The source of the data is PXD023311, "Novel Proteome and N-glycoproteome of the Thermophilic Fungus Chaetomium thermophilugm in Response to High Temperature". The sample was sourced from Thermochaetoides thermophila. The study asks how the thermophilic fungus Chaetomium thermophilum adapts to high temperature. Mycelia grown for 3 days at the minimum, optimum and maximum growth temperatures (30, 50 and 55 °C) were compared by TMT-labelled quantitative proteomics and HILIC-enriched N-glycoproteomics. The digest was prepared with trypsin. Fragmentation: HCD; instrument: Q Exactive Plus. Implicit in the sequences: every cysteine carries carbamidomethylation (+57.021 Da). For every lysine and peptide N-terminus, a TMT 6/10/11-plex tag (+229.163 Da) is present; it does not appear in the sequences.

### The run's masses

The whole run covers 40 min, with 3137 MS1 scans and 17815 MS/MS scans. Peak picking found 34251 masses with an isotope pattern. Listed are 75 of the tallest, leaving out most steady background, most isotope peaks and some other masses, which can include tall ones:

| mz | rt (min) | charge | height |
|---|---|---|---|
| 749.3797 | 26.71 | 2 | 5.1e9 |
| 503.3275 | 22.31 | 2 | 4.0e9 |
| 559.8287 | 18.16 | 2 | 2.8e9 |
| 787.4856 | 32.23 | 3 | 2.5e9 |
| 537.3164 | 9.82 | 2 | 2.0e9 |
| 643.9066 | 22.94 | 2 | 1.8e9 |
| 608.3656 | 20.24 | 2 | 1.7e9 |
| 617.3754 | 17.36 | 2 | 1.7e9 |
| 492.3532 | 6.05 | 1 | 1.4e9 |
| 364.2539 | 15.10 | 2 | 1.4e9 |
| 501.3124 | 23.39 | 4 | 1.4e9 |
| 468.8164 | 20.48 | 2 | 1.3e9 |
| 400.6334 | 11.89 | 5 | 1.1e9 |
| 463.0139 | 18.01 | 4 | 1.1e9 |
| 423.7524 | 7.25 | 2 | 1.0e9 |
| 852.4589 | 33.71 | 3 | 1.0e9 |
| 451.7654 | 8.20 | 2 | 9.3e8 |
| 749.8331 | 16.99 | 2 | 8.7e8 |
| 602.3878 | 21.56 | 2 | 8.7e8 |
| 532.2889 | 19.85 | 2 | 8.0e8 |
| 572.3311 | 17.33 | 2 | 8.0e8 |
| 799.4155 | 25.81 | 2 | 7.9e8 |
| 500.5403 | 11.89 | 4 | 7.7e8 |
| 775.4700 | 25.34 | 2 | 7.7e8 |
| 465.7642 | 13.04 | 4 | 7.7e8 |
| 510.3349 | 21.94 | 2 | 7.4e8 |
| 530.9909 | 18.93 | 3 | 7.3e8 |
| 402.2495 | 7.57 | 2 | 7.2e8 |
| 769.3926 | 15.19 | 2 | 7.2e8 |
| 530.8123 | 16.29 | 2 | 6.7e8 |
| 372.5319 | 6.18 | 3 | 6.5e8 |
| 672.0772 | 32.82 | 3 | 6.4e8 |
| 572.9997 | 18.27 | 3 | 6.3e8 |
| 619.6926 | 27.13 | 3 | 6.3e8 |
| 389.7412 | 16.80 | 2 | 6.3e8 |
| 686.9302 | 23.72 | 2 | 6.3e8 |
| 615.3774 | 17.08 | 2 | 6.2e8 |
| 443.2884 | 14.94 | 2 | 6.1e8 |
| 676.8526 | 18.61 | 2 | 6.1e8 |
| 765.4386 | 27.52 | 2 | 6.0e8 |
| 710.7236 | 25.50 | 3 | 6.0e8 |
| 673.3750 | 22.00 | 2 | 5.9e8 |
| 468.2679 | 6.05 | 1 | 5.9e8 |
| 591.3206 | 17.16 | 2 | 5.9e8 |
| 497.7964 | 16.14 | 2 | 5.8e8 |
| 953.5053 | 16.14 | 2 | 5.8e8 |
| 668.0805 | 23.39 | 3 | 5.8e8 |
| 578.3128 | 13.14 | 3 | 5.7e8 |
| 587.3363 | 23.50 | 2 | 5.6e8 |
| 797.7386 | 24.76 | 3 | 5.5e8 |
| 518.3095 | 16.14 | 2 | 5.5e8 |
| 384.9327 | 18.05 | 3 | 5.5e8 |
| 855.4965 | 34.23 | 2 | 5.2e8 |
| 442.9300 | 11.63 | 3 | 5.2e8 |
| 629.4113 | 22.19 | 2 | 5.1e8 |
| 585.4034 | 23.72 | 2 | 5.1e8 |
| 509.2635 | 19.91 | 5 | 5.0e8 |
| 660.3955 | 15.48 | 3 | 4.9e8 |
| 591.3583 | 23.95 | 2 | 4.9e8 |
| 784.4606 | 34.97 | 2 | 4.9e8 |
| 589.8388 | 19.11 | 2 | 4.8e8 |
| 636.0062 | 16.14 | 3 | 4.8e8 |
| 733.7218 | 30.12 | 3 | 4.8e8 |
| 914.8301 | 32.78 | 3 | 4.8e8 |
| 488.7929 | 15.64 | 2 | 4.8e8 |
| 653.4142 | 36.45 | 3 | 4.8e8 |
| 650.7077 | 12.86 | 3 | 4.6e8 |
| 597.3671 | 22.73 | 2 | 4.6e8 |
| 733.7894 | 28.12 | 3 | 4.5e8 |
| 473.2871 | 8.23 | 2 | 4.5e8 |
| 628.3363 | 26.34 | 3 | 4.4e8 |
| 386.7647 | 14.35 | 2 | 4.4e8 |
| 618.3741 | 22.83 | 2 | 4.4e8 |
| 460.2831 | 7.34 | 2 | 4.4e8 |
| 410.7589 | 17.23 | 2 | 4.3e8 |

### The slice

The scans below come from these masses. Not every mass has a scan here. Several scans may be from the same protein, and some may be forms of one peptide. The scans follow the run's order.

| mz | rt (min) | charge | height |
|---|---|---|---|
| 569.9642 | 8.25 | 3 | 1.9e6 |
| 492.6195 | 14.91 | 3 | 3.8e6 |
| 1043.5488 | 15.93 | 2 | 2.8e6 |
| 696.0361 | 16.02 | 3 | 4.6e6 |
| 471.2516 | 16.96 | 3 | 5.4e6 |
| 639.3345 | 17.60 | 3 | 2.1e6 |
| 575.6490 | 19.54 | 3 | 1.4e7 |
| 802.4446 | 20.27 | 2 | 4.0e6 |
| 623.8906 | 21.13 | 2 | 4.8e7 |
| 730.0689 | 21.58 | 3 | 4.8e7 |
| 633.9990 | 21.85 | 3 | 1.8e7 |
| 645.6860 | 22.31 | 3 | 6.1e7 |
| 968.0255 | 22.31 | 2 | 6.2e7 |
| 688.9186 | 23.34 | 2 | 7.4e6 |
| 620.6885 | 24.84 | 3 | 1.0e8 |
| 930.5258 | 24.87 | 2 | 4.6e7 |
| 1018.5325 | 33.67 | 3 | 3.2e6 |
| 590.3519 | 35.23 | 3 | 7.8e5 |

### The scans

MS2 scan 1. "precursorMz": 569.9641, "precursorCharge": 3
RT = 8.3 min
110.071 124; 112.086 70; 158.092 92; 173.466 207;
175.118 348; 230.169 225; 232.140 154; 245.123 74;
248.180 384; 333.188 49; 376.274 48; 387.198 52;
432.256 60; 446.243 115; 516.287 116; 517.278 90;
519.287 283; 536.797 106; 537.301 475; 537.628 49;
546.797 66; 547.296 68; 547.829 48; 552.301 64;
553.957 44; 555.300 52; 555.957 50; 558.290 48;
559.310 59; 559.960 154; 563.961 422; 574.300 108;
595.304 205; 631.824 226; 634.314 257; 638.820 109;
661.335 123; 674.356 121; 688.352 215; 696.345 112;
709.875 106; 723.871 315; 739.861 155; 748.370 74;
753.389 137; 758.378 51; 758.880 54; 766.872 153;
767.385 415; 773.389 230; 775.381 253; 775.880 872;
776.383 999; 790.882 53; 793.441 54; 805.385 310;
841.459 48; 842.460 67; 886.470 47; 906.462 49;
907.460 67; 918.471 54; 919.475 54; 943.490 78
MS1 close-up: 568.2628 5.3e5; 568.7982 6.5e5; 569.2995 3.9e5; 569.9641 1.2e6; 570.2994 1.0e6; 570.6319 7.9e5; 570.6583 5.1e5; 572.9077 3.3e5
Match: SEAGSSGIRDSVASR
Certainty: almost certain, 99%
Other contenders: none found
Source protein: Dynein light chain (CTHT_0058240, G0SCS3, Chaetomium thermophilum)
Ion assignments: 563.96 = precursor-H2O+++, 767.39 = b(14)++, 175.12 = y(1)+, 723.87 = b(13)++, 805.39 = b(7)+, 519.29 = y(5)+, 634.31 = y(6)+, 773.39 = y(7)-NH3+, 631.82 = y(13)++, 230.17 = intact tag, 688.35 = b(12)++, 595.30 = b(10)++, 661.34 = b(5)+, 446.24 = b(2)+, 696.35 = y(14)++, 638.82 = b(11)++, 574.30 = b(4)+, 158.09 = y(1)-NH3+, 517.28 = b(3)+, 943.49 = y(9)-NH3+, 245.12 = y(2)-NH3+, 748.37 = b(6)+, 112.09 = imm R-NH3, 432.26 = y(4)+, 758.88 = b(14)-NH3++, 918.47 = b(8)+, 919.48 = b(8)+ M+1, 387.20 = y(7)-NH3++, 758.38 = b(14)-H2O++, 333.19 = y(3)+, 886.47 = y(8)-NH3+

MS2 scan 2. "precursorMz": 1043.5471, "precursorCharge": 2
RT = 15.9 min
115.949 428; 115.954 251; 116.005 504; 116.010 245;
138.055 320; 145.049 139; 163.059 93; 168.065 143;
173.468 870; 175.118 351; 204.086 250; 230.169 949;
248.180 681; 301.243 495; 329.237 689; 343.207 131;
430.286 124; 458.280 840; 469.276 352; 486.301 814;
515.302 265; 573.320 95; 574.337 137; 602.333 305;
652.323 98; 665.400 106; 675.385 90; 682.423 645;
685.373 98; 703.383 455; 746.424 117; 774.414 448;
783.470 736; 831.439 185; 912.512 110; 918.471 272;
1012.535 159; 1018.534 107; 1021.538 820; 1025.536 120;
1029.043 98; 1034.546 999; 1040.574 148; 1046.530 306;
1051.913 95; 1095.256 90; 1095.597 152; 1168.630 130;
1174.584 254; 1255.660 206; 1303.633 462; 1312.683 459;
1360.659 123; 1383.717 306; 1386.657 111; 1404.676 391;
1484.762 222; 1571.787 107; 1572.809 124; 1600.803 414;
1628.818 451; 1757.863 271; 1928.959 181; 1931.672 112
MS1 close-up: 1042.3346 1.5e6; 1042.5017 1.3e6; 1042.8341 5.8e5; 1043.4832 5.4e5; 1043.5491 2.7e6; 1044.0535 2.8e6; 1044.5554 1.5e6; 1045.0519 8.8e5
Match: VEGSTAGSQQETPVPLTR
Certainty: almost certain, 99%
Other contenders: none found
Source protein: Dihydrolipoamide acetyltransferase component of pyruvate dehydrogenase complex (CTHT_0009610, G0S0D3, Chaetomium thermophilum)
Ion assignments: 1034.55 = precursor-H2O++, 230.17 = intact tag, 458.28 = b(2)+, 486.30 = y(4)+, 783.47 = y(7)+, 329.24 = b(1)+, 682.42 = y(6)+, 301.24 = a(1)+, 1303.63 = b(11)+, 1312.68 = y(12)+, 703.38 = b(5)+, 1628.82 = y(16)+, 774.41 = b(6)+, 1600.80 = b(14)+, 1404.68 = b(12)+, 469.28 = y(4)-NH3+, 175.12 = y(1)+, 1383.72 = y(13)+, 1046.53 = b(9)+, 602.33 = b(4)+, 918.47 = b(8)+, 1757.86 = y(17)+, 515.30 = b(3)+, 1174.58 = b(10)+, 1484.76 = y(14)+, 1255.66 = y(11)+, 831.44 = b(7)+, 1040.57 = y(9)+, 574.34 = a(4)+, 1168.63 = y(10)+, 430.29 = a(2)+, 1572.81 = a(14)+, 746.42 = a(6)+, 1386.66 = b(12)-H2O+, 912.51 = y(8)+, 1018.53 = a(9)+, 1571.79 = y(15)+, 665.40 = y(6)-NH3+, 685.37 = b(5)-H2O+, 675.39 = a(5)+

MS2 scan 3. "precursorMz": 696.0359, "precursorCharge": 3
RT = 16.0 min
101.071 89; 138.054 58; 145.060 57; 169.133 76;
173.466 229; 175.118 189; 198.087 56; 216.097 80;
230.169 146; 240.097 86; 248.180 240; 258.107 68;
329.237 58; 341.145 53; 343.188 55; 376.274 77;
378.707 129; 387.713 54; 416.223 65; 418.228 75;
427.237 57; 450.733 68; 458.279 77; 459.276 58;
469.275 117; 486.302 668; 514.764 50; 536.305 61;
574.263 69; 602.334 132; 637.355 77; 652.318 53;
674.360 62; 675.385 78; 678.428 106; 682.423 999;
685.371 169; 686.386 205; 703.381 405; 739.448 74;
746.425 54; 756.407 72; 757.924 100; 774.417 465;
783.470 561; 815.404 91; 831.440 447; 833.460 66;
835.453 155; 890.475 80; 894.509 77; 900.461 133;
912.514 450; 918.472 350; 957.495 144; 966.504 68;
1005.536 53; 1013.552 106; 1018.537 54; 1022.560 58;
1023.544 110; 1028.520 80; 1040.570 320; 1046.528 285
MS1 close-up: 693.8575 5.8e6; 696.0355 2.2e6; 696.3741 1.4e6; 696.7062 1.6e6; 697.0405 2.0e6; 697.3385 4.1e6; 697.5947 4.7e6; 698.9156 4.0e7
The same neutral mass as scan 2, in a different charge state and at about the same time. The peaks in common include scan 2's b(8)+, b(9)+, y(1)+, y(4)+, y(6)+, y(7)+, y(8)+ and y(9)+.
Match: VEGSTAGSQQETPVPLTR
Certainty: almost certain, 99%
Other contenders: none found
Source protein: Dihydrolipoamide acetyltransferase component of pyruvate dehydrogenase complex (CTHT_0009610, G0S0D3, Chaetomium thermophilum)
Ion assignments: 682.42 = y(6)+, 486.30 = y(4)+, 783.47 = y(7)+, 774.42 = b(6)+, 912.51 = y(8)+, 831.44 = b(7)+, 703.38 = b(5)+, 918.47 = b(8)+, 1040.57 = y(9)+, 1046.53 = b(9)+, 175.12 = y(1)+, 685.37 = b(5)-H2O+, 230.17 = intact tag, 900.46 = b(8)-H2O+, 602.33 = b(4)+, 469.28 = y(4)-NH3+, 1023.54 = y(9)-NH3+, 101.07 = imm Q, 240.10 = internal-QE-H2O, 890.48 = a(8)+, 1028.52 = b(9)-H2O+, 216.10 = internal-SQ, 675.39 = a(5)+, 458.28 = b(2)+, 894.51 = y(8)-H2O+, 756.41 = b(6)-H2O+, 258.11 = internal-QE, 1022.56 = y(9)-H2O+, 329.24 = b(1)+, 145.06 = internal-GS, 198.09 = internal-SQ-H2O, 746.43 = a(6)+, 1018.54 = a(9)+

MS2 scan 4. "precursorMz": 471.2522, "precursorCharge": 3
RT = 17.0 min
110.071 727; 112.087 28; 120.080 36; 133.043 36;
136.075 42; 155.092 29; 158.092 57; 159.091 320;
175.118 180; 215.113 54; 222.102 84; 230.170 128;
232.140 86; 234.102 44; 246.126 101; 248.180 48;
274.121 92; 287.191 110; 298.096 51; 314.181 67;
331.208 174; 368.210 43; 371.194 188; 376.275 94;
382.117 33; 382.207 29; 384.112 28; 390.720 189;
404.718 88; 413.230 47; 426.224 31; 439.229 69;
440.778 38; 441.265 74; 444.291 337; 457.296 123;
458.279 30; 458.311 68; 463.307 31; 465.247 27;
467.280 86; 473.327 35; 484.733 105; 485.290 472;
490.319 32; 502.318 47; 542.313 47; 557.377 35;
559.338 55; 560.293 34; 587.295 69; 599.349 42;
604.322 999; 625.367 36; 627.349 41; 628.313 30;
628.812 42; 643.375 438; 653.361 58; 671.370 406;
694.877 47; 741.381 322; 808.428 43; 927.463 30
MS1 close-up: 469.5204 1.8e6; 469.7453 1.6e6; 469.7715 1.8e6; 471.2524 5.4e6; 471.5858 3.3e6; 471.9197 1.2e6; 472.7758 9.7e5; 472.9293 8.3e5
Match: GPTWHCIVGR
Certainty: almost certain, 99%
Other contenders: none found
Source protein: Dynein light chain (CTHT_0058240, G0SCS3, Chaetomium thermophilum)
Ion assignments: 604.32 = y(5)+, 110.07 = imm H, 485.29 = b(3)+, 643.38 = a(4)+, 671.37 = b(4)+, 444.29 = y(4)+, 741.38 = y(6)+, 159.09 = imm W, 371.19 = y(6)++, 175.12 = y(1)+, 331.21 = y(3)+, 230.17 = intact tag, 457.30 = a(3)+, 287.19 = b(1)+, 484.73 = b(6)++, 246.13 = internal-CI-CO, 274.12 = internal-CI, 404.72 = b(5)++, 232.14 = y(2)+, 467.28 = b(3)-H2O+, 587.30 = y(5)-NH3+, 314.18 = y(3)-NH3+, 653.36 = b(4)-H2O+, 158.09 = y(1)-NH3+, 215.11 = y(2)-NH3+, 298.10 = internal-HC, 808.43 = b(5)+, 133.04 = imm C(cam), 927.46 = y(7)+, 112.09 = imm R-NH3, 465.25 = precursor-H2O+++

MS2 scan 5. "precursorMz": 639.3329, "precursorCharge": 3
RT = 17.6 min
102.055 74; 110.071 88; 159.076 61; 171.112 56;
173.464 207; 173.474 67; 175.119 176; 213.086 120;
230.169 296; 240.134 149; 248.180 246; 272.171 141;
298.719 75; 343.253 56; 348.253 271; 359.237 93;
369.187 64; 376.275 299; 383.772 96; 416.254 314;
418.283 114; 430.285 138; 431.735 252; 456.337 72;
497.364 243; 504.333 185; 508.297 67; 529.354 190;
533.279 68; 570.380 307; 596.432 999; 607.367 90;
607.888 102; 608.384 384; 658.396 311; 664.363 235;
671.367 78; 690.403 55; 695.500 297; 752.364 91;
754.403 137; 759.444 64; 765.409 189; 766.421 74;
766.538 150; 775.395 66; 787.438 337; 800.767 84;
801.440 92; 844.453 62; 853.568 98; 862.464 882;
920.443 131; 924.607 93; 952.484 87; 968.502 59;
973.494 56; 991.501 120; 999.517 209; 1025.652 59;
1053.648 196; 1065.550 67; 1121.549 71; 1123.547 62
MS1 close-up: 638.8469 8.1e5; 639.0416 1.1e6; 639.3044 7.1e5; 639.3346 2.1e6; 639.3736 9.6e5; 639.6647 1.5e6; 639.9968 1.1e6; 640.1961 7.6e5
Match: SIVEEPDVM[Oxidation]VM[Oxidation]HLR
Certainty: highly likely, 90%
Other contenders: none found
Source protein: Dihydrolipoamide acetyltransferase component of pyruvate dehydrogenase complex (CTHT_0009610, G0S0D3, Chaetomium thermophilum)
Ion assignments: 787.44 = b(5)+, 658.40 = b(4)+, 230.17 = intact tag, 999.52 = b(7)+, 529.35 = b(3)+, 175.12 = y(1)+, 430.29 = b(2)+, 754.40 = y(6)-CH4SO+, 607.37 = y(5)-CH4SO+, 110.07 = imm H, 671.37 = y(5)+, 102.06 = imm E, 508.30 = y(4)-CH4SO+, 1065.55 = y(9)-CH4SO+, 759.44 = a(5)+, 968.50 = y(8)-CH4SO+

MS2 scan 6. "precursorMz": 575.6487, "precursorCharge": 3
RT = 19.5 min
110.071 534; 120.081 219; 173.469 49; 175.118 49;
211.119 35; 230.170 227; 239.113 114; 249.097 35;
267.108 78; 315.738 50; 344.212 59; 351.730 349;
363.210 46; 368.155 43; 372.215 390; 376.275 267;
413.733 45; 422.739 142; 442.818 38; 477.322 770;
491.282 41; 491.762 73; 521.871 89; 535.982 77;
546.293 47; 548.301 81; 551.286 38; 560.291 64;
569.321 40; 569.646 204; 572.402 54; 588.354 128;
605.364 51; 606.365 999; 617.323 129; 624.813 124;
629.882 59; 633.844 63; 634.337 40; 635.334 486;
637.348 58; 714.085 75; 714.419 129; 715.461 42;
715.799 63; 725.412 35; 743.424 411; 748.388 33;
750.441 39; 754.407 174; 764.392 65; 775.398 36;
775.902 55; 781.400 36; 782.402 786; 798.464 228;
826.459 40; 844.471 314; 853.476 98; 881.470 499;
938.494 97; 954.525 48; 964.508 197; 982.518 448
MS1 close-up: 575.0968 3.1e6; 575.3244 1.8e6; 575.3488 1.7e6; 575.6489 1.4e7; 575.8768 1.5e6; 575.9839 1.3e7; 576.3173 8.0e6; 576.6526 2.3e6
Match: NFGSFVTHETK
Certainty: almost certain, 99%
Other contenders: none found
Source protein: Dynein light chain (CTHT_0058240, G0SCS3, Chaetomium thermophilum)
Ion assignments: 606.37 = y(3)+, 782.40 = b(5)+, 477.32 = y(2)+, 110.07 = imm H, 881.47 = b(6)+, 635.33 = b(4)+, 982.52 = b(7)+, 743.42 = y(4)+, 372.22 = y(4)++, 844.47 = y(5)+, 376.28 = y(1)+, 230.17 = intact tag, 120.08 = imm F, 569.65 = precursor-H2O+++, 964.51 = b(7)-H2O+, 754.41 = a(5)+, 422.74 = y(5)++, 617.32 = b(4)-H2O+, 588.35 = y(3)-H2O+, 624.81 = b(9)++, 239.11 = internal-TH, 853.48 = a(6)+, 548.30 = b(3)+, 267.11 = internal-HE, 764.39 = b(5)-H2O+, 560.29 = b(8)++, 344.21 = b(1)+, 954.53 = a(7)+, 363.21 = y(4)-H2O++, 413.73 = y(5)-H2O++, 368.16 = internal-THE, 491.28 = b(2)+, 826.46 = y(5)-H2O+, 551.29 = b(8)-H2O++, 725.41 = y(4)-H2O+, 211.12 = internal-TH-CO, 249.10 = internal-HE-H2O

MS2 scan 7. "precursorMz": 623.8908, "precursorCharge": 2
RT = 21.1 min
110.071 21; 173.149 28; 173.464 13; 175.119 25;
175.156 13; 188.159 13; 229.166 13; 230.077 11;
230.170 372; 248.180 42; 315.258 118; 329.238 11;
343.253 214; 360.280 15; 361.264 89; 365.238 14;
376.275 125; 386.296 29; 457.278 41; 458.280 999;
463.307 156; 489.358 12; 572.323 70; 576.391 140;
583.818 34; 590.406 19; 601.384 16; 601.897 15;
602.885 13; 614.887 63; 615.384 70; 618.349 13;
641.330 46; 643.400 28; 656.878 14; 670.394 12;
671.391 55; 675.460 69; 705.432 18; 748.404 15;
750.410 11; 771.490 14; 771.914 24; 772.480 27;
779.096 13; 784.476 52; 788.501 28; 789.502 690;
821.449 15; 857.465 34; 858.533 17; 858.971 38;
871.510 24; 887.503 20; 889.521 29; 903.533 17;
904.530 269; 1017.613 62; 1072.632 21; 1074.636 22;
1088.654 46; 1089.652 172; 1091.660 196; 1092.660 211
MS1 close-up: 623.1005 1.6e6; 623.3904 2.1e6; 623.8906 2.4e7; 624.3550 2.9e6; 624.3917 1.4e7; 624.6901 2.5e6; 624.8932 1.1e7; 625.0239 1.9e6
Match: LN[Deamidated]NVLSK
Certainty: almost certain, 99%
Other contenders: none found
Source protein: Dihydrolipoamide acetyltransferase component of pyruvate dehydrogenase complex (CTHT_0009610, G0S0D3, Chaetomium thermophilum)
Ion assignments: 458.28 = b(2)+, 789.50 = y(5)+, 230.17 = intact tag, 904.53 = y(6)+, 343.25 = b(1)+, 463.31 = y(2)+, 576.39 = y(3)+, 376.28 = y(1)+, 315.26 = a(1)+, 615.38 = precursor-NH3++, 572.32 = b(3)+, 675.46 = y(4)+, 614.89 = precursor-H2O++, 671.39 = b(4)+, 784.48 = b(5)+, 643.40 = a(4)+, 772.48 = y(5)-NH3+, 871.51 = b(6)+, 887.50 = y(6)-NH3+, 771.49 = y(5)-H2O+, 230.08 = internal-N[Deamidated]N

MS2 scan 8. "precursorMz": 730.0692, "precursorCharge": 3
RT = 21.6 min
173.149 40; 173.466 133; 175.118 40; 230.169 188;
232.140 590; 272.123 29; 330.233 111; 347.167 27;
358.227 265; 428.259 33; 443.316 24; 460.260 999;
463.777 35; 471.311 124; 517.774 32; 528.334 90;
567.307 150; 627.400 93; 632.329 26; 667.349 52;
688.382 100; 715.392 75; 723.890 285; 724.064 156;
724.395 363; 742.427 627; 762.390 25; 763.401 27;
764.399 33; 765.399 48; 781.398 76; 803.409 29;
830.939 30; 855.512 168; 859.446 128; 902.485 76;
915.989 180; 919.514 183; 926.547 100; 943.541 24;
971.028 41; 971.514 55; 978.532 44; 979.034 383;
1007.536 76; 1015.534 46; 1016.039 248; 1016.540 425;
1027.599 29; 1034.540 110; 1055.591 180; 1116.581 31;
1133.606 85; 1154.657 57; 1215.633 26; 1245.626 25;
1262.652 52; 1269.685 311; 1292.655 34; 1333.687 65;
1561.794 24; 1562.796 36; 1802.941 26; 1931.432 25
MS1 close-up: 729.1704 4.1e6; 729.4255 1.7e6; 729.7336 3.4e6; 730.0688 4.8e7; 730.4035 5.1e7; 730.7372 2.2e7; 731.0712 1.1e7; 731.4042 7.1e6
Match: QLGVDIAEVDGTGKDGR
Certainty: almost certain, 99%
Other contenders: none found
Source protein: Dihydrolipoamide acetyltransferase component of pyruvate dehydrogenase complex (CTHT_0009610, G0S0D3, Chaetomium thermophilum)
Ion assignments: 460.26 = y(7)++, 742.43 = b(5)+, 232.14 = y(2)+, 979.03 = b(15)++, 724.40 = precursor-NH3+++, 1269.69 = b(10)+, 723.89 = y(12)++, 358.23 = b(1)+, 230.17 = intact tag, 919.51 = y(7)+, 915.99 = y(16)++, 1055.59 = b(8)+, 855.51 = b(6)+, 724.06 = precursor-H2O+++, 567.31 = y(9)++, 859.45 = y(15)++, 471.31 = b(2)+, 330.23 = a(1)+, 1034.54 = y(8)+, 926.55 = b(7)+, 627.40 = b(4)+, 528.33 = b(3)+, 1133.61 = y(9)+, 781.40 = y(13)++, 1007.54 = b(16)++, 902.49 = y(7)-NH3+, 1333.69 = y(11)+, 1154.66 = b(9)+, 1262.65 = y(10)+, 667.35 = y(11)++, 175.12 = y(1)+, 1562.80 = y(13)+ M+1, 517.77 = y(8)++, 1116.58 = y(9)-NH3+, 830.94 = y(14)++, 1027.60 = a(8)+, 272.12 = internal-GVD, 347.17 = y(3)+, 1245.63 = y(10)-NH3+, 1561.79 = y(13)+, 443.32 = a(2)+

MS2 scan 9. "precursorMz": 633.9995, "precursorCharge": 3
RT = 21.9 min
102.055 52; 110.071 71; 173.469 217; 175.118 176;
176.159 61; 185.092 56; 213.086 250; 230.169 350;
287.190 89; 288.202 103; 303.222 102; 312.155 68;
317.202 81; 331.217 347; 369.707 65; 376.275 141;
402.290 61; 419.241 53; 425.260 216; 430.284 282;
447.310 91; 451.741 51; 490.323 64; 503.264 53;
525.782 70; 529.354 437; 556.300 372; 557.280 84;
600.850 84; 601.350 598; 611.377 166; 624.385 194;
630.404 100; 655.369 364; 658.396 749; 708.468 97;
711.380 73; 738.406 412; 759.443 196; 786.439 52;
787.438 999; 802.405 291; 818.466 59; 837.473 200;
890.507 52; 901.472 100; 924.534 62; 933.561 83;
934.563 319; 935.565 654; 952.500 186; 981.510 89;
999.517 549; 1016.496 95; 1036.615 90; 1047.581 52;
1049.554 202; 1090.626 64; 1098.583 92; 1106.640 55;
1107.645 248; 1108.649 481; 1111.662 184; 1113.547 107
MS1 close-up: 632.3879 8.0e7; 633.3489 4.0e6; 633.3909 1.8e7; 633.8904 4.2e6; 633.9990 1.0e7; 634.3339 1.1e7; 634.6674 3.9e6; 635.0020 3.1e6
Relative to scan 5, this peptide measures about 16.00 Da lighter. Shared peaks include scan 5's b(2)+, b(3)+, b(4)+, b(5)+, b(7)+ and y(1)+. Shifted by that mass: that scan's y(5)+ to 655.37.
Match: SIVEEPDVM[Oxidation]VMHLR
Certainty: almost certain, 99%
Other contenders: none found
Source protein: Dihydrolipoamide acetyltransferase component of pyruvate dehydrogenase complex (CTHT_0009610, G0S0D3, Chaetomium thermophilum)
Ion assignments: 787.44 = b(5)+, 658.40 = b(4)+, 999.52 = b(7)+, 529.35 = b(3)+, 738.41 = y(6)-CH4SO+, 556.30 = y(4)+, 655.37 = y(5)+, 230.17 = intact tag, 802.41 = y(6)+, 430.28 = b(2)+, 213.09 = internal-PD, 425.26 = y(3)+, 1049.55 = y(9)-CH4SO+, 837.47 = y(7)-CH4SO+, 759.44 = a(5)+, 952.50 = y(8)-CH4SO+, 175.12 = y(1)+, 1113.55 = y(9)+, 288.20 = y(2)+, 901.47 = y(7)+, 630.40 = a(4)+, 1016.50 = y(8)+, 1098.58 = b(8)+, 981.51 = b(7)-H2O+, 557.28 = y(9)++, 317.20 = b(1)+, 110.07 = imm H, 312.16 = internal-PDV, 402.29 = a(2)+, 185.09 = internal-PD-CO, 102.06 = imm E

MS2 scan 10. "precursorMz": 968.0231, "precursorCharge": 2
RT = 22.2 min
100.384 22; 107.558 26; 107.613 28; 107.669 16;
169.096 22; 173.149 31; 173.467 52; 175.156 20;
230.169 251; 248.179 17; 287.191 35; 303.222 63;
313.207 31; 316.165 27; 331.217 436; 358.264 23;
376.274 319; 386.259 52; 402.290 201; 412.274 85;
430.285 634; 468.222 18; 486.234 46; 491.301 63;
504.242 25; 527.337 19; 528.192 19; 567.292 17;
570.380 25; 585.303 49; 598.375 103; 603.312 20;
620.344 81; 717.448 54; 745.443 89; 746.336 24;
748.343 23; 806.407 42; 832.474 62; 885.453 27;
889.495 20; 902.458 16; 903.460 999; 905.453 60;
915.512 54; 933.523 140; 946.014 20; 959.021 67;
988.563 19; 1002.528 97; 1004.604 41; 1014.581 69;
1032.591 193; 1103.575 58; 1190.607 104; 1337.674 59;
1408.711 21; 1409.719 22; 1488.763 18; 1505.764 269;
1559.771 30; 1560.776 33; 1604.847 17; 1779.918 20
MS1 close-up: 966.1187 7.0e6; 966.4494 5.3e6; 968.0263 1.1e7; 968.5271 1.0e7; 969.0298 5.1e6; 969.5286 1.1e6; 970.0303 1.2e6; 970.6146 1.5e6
Match: TVPAFSTVPGEEDK
Certainty: almost certain, 99%
Other contenders: none found
Source protein: Dihydrolipoamide acetyltransferase component of pyruvate dehydrogenase complex (CTHT_0009610, G0S0D3, Chaetomium thermophilum)
Ion assignments: 903.46 = y(6)+, 430.29 = b(2)+, 331.22 = b(1)+, 376.27 = y(1)+, 1505.76 = y(12)+, 230.17 = intact tag, 402.29 = a(2)+, 1032.59 = b(8)+, 933.52 = b(7)+, 1190.61 = y(9)+, 598.38 = b(4)+, 1002.53 = y(7)+, 745.44 = b(5)+, 412.27 = b(2)-H2O+, 620.34 = y(3)+, 1014.58 = b(8)-H2O+, 959.02 = precursor-H2O++, 303.22 = a(1)+, 491.30 = y(2)+, 832.47 = b(6)+, 1337.67 = y(10)+, 1103.58 = y(8)+, 717.45 = a(5)+, 915.51 = b(7)-H2O+, 806.41 = y(5)+, 1560.78 = b(13)+ M+1, 1559.77 = b(13)+, 316.17 = internal-PAF, 885.45 = y(6)-H2O+, 570.38 = a(4)+, 504.24 = internal-PAFST, 358.26 = y(1)-H2O+, 1409.72 = y(11)+ M+1, 169.10 = internal-PA, 1408.71 = y(11)+, 603.31 = y(3)-NH3+, 528.19 = internal-PGEED, 527.34 = b(3)+

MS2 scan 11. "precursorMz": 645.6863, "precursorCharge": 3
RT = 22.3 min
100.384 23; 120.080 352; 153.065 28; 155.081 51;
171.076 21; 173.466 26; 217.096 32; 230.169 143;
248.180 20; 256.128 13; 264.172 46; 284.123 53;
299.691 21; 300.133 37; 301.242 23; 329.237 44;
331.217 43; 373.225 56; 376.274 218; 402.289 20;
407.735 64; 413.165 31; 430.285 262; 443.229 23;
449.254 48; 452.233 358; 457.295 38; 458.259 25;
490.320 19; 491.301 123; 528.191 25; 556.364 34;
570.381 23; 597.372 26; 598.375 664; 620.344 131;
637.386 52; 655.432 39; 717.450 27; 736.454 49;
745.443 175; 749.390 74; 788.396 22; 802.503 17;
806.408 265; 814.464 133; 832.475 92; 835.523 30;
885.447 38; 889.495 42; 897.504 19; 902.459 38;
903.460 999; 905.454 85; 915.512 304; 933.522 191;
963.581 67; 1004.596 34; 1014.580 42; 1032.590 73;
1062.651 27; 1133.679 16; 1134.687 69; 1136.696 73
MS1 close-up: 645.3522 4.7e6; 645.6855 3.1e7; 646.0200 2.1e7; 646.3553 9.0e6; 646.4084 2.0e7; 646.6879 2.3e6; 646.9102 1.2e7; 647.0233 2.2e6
Same neutral mass as scan 10, at another charge and at about the same time. Recurring here: scan 10's b(6)+, b(7)+, b(8)+, y(1)+, y(2)+, y(3)+, y(5)+ and y(6)+.
Match: TVPAFSTVPGEEDK
Certainty: almost certain, 99%
Other contenders: none found
Source protein: Dihydrolipoamide acetyltransferase component of pyruvate dehydrogenase complex (CTHT_0009610, G0S0D3, Chaetomium thermophilum)
Ion assignments: 903.46 = y(6)+, 598.38 = b(4)+, 452.23 = y(6)++, 120.08 = imm F, 915.51 = b(7)-H2O+, 806.41 = y(5)+, 430.29 = b(2)+, 376.27 = y(1)+, 933.52 = b(7)+, 745.44 = b(5)+, 230.17 = intact tag, 814.46 = b(6)-H2O+, 620.34 = y(3)+, 491.30 = y(2)+, 832.48 = b(6)+, 749.39 = y(4)+, 1032.59 = b(8)+, 284.12 = internal-PGE, 155.08 = internal-PG, 331.22 = b(1)+, 1014.58 = b(8)-H2O+, 885.45 = y(6)-H2O+, 1004.60 = a(8)+, 413.17 = internal-PGEE, 717.45 = a(5)+, 528.19 = internal-PGEED, 443.23 = y(6)-H2O++, 570.38 = a(4)+, 788.40 = y(5)-H2O+, 402.29 = a(2)+
Probably mixed in: VQVVFNK, charge 2, m/z 646.41; its peaks: 457.30 = b(2)+, 490.32 = y(2)+, 556.36 = b(3)+, 637.39 = y(3)+, 655.43 = b(4)+, 736.45 = y(4)+, 802.50 = b(5)+, 835.52 = y(5)+, 963.58 = y(6)+

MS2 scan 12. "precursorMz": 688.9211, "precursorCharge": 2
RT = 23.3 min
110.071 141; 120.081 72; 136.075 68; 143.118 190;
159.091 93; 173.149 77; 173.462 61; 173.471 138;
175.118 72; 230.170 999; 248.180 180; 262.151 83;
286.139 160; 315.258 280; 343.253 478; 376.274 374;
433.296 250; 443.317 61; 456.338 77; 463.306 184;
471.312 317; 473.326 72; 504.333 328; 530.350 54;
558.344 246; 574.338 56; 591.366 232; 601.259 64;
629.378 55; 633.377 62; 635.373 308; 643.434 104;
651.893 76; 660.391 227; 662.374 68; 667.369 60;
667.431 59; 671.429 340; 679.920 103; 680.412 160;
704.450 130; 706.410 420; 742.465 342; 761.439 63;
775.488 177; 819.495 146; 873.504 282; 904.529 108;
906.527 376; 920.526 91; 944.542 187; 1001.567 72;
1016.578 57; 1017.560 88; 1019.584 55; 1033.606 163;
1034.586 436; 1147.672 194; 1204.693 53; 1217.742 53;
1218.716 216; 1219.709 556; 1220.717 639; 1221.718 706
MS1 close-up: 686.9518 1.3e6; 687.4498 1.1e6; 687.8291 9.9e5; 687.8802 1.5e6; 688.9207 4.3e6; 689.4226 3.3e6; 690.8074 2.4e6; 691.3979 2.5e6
Match: LQSLAMAGK
Certainty: almost certain, 99%
Other contenders: none found
Source protein: Dihydrolipoamide acetyltransferase component of pyruvate dehydrogenase complex (CTHT_0009610, G0S0D3, Chaetomium thermophilum)
Ion assignments: 230.17 = intact tag, 343.25 = b(1)+, 1034.59 = y(8)+, 706.41 = y(5)+, 906.53 = y(7)+, 376.27 = y(1)+, 742.47 = b(5)+, 671.43 = b(4)+, 504.33 = y(3)+, 471.31 = b(2)+, 635.37 = y(4)+, 873.50 = b(6)+, 315.26 = a(1)+, 433.30 = y(2)+, 558.34 = b(3)+, 944.54 = b(7)+, 680.41 = precursor-NH3++, 819.50 = y(6)+, 643.43 = a(4)+, 679.92 = precursor-H2O++, 1017.56 = y(8)-NH3+, 1001.57 = b(8)+, 443.32 = a(2)+, 1016.58 = y(8)-H2O+, 530.35 = a(3)+

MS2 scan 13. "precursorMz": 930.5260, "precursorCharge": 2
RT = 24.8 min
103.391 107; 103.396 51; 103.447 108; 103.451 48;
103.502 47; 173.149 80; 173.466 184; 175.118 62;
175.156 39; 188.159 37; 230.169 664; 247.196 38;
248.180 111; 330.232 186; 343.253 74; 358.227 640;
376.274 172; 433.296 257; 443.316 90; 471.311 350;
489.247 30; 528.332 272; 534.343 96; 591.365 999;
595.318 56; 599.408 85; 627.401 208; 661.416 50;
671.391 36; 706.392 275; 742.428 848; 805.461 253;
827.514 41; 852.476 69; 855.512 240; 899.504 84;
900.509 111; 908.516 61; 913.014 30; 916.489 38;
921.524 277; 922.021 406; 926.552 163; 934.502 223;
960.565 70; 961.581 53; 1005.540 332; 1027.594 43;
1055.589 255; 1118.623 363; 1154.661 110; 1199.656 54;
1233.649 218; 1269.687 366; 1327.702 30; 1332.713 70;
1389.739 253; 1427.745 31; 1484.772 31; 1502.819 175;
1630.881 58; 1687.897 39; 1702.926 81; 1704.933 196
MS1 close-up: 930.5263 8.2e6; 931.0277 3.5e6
Compared with scan 8, the neutral mass is about 328.15 Da lighter. The peaks in common include scan 8's b(3)+, b(4)+, b(5)+, b(6)+, b(7)+, b(8)+, b(9)+ and b(10)+. Shifted by that mass: scan 8's y(7)+ to 591.37 (y(4)+ here), y(8)+ to 706.39 (y(5)+ here), y(9)+ to 805.46 (y(6)+ here), y(10)+ to 934.50 (y(7)+ here), y(11)+ to 1005.54 (y(8)+ here).
Match: QLGVDIAEVDGTGK
Certainty: almost certain, 99%
Other contenders: none found
Source protein: Dihydrolipoamide acetyltransferase component of pyruvate dehydrogenase complex (CTHT_0009610, G0S0D3, Chaetomium thermophilum)
Ion assignments: 591.37 = y(4)+, 742.43 = b(5)+, 230.17 = intact tag, 358.23 = b(1)+, 922.02 = precursor-H2O++ M+1, 1269.69 = b(10)+, 1118.62 = y(9)+, 471.31 = b(2)+, 1005.54 = y(8)+, 921.52 = precursor-H2O++, 706.39 = y(5)+, 528.33 = b(3)+, 433.30 = y(2)+, 1055.59 = b(8)+, 805.46 = y(6)+, 1389.74 = y(12)+, 855.51 = b(6)+, 934.50 = y(7)+, 1233.65 = y(10)+, 627.40 = b(4)+, 330.23 = a(1)+, 1502.82 = y(13)+, 376.27 = y(1)+, 926.55 = b(7)+, 1154.66 = b(9)+, 534.34 = y(3)+, 443.32 = a(2)+, 599.41 = a(4)+, 1332.71 = y(11)+, 1027.59 = a(8)+, 827.51 = a(6)+, 916.49 = y(7)-H2O+, 1427.75 = b(12)+, 1484.77 = b(13)+

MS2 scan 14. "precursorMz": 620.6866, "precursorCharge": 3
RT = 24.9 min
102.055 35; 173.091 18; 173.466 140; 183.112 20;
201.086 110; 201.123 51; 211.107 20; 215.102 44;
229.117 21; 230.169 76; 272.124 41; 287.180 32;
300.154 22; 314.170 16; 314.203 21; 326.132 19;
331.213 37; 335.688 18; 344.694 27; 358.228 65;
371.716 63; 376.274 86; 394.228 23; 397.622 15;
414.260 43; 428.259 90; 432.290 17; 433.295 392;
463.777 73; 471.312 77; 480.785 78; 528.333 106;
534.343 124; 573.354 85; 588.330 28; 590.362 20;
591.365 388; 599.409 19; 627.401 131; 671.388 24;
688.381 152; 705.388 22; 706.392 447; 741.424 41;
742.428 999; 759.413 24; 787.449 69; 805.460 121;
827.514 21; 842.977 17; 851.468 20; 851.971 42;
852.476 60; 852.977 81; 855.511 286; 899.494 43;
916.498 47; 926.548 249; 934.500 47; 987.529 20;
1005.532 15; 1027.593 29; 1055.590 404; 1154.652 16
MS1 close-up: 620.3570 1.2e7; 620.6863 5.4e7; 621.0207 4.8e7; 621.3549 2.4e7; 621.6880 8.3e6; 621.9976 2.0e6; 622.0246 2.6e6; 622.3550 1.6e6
The same neutral mass as scan 13, in a different charge state and at about the same time. Shared peaks include scan 13's y(1)+, y(2)+, y(3)+, y(4)+, y(5)+, y(6)+, y(7)+ and y(8)+.
Match: QLGVDIAEVDGTGK
Certainty: almost certain, 99%
Other contenders: none found
Source protein: Dihydrolipoamide acetyltransferase component of pyruvate dehydrogenase complex (CTHT_0009610, G0S0D3, Chaetomium thermophilum)
Ion assignments: 742.43 = b(5)+, 706.39 = y(5)+, 1055.59 = b(8)+, 433.30 = y(2)+, 591.37 = y(4)+, 855.51 = b(6)+, 926.55 = b(7)+, 688.38 = y(5)-H2O+, 627.40 = b(4)+, 534.34 = y(3)+, 805.46 = y(6)+, 201.09 = internal-AE, 528.33 = b(3)+, 376.27 = y(1)+, 573.35 = y(4)-H2O+, 471.31 = b(2)+, 230.17 = intact tag, 787.45 = y(6)-H2O+, 358.23 = b(1)+, 201.12 = internal-DI-CO, 916.50 = y(7)-H2O+, 934.50 = y(7)+, 215.10 = internal-VD, 272.12 = internal-GVD, 102.06 = imm E, 287.18 = y(4)-H2O++, 1027.59 = a(8)+, 344.69 = y(5)-H2O++, 394.23 = y(6)-H2O++, 300.15 = internal-DIA, 827.51 = a(6)+, 229.12 = internal-DI, 987.53 = y(8)-H2O+, 599.41 = a(4)+, 173.09 = internal-AE-CO, 314.17 = internal-IAE, 1154.65 = b(9)+, 1005.53 = y(8)+

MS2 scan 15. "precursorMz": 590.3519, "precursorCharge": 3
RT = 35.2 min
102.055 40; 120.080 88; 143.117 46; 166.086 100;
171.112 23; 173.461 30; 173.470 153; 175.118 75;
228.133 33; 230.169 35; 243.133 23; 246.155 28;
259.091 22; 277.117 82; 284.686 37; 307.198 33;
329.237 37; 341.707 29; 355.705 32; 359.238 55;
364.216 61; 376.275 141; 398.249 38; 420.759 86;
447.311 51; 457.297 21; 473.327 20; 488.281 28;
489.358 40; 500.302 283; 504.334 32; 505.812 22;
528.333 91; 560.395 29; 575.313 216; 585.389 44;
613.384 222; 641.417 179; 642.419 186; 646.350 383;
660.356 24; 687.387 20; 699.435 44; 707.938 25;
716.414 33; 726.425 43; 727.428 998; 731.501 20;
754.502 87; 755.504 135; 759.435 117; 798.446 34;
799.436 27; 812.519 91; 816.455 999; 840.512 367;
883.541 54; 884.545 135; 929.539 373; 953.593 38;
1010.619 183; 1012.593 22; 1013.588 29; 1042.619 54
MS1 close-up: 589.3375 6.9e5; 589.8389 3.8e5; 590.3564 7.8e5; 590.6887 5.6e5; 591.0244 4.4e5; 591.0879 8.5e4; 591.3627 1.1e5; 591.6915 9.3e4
Match: VGNLNILGIASELAR
Certainty: almost certain, 99%
Other contenders: none found
Source protein: Dihydrolipoamide acetyltransferase component of pyruvate dehydrogenase complex (CTHT_0009610, G0S0D3, Chaetomium thermophilum)
Ion assignments: 816.46 = y(8)+, 727.43 = b(5)+, 646.35 = y(6)+, 929.54 = y(9)+, 840.51 = b(6)+, 500.30 = b(3)+, 613.38 = b(4)+, 575.31 = y(5)+, 1010.62 = b(8)+, 759.44 = y(7)+, 812.52 = a(6)+, 175.12 = y(1)+, 359.24 = y(3)+, 1042.62 = y(10)+, 143.12 = internal-LG-CO, 585.39 = a(4)+, 699.44 = a(5)+, 102.06 = imm E, 953.59 = b(7)+, 329.24 = b(1)+, 230.17 = intact tag, 798.45 = y(8)-H2O+, 228.13 = internal-NL, 488.28 = y(4)+, 246.16 = y(2)+, 171.11 = internal-LG, 243.13 = internal-EL

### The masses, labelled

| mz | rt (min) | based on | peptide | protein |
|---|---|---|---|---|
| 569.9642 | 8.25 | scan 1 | SEAGSSGIRDSVASR | Dynein light chain (G0SCS3) |
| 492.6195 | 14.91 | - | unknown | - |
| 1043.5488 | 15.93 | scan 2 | VEGSTAGSQQETPVPLTR | Dihydrolipoamide acetyltransferase component of pyruvate dehydrogenase complex (G0S0D3) |
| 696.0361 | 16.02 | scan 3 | VEGSTAGSQQETPVPLTR | Dihydrolipoamide acetyltransferase component of pyruvate dehydrogenase complex (G0S0D3) |
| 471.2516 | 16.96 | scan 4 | GPTWHCIVGR | Dynein light chain (G0SCS3) |
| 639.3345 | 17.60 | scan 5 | SIVEEPDVM[Oxidation]VM[Oxidation]HLR | Dihydrolipoamide acetyltransferase component of pyruvate dehydrogenase complex (G0S0D3) |
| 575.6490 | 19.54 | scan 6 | NFGSFVTHETK | Dynein light chain (G0SCS3) |
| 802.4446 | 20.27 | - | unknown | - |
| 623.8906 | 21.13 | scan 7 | LN[Deamidated]NVLSK | Dihydrolipoamide acetyltransferase component of pyruvate dehydrogenase complex (G0S0D3) |
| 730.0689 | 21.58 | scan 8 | QLGVDIAEVDGTGKDGR | Dihydrolipoamide acetyltransferase component of pyruvate dehydrogenase complex (G0S0D3) |
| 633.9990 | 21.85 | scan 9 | SIVEEPDVM[Oxidation]VMHLR | Dihydrolipoamide acetyltransferase component of pyruvate dehydrogenase complex (G0S0D3) |
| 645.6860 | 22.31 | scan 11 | TVPAFSTVPGEEDK | Dihydrolipoamide acetyltransferase component of pyruvate dehydrogenase complex (G0S0D3) |
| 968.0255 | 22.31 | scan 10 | TVPAFSTVPGEEDK | Dihydrolipoamide acetyltransferase component of pyruvate dehydrogenase complex (G0S0D3) |
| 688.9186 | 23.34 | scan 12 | LQSLAMAGK | Dihydrolipoamide acetyltransferase component of pyruvate dehydrogenase complex (G0S0D3) |
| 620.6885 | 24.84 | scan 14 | QLGVDIAEVDGTGK | Dihydrolipoamide acetyltransferase component of pyruvate dehydrogenase complex (G0S0D3) |
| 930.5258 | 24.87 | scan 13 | QLGVDIAEVDGTGK | Dihydrolipoamide acetyltransferase component of pyruvate dehydrogenase complex (G0S0D3) |
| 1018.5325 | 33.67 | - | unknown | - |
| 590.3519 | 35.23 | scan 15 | VGNLNILGIASELAR | Dihydrolipoamide acetyltransferase component of pyruvate dehydrogenase complex (G0S0D3) |

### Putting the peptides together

- Scans 1, 4 and 6: 3 peptides of Dynein light chain (CTHT_0058240, G0SCS3, Chaetomium thermophilum). These scans cover residues 8-22 and 72-92 of its 110 residues.
- Scans 2, 3, 5, 7, 8, 9, 10, 11, 12, 13, 14 and 15: 8 peptides of Dihydrolipoamide acetyltransferase component of pyruvate dehydrogenase complex (CTHT_0009610, G0S0D3, Chaetomium thermophilum). These scans cover residues 201-217, 256-273, 309-315, 388-411, 454-467 and 499-512 of its 512 residues.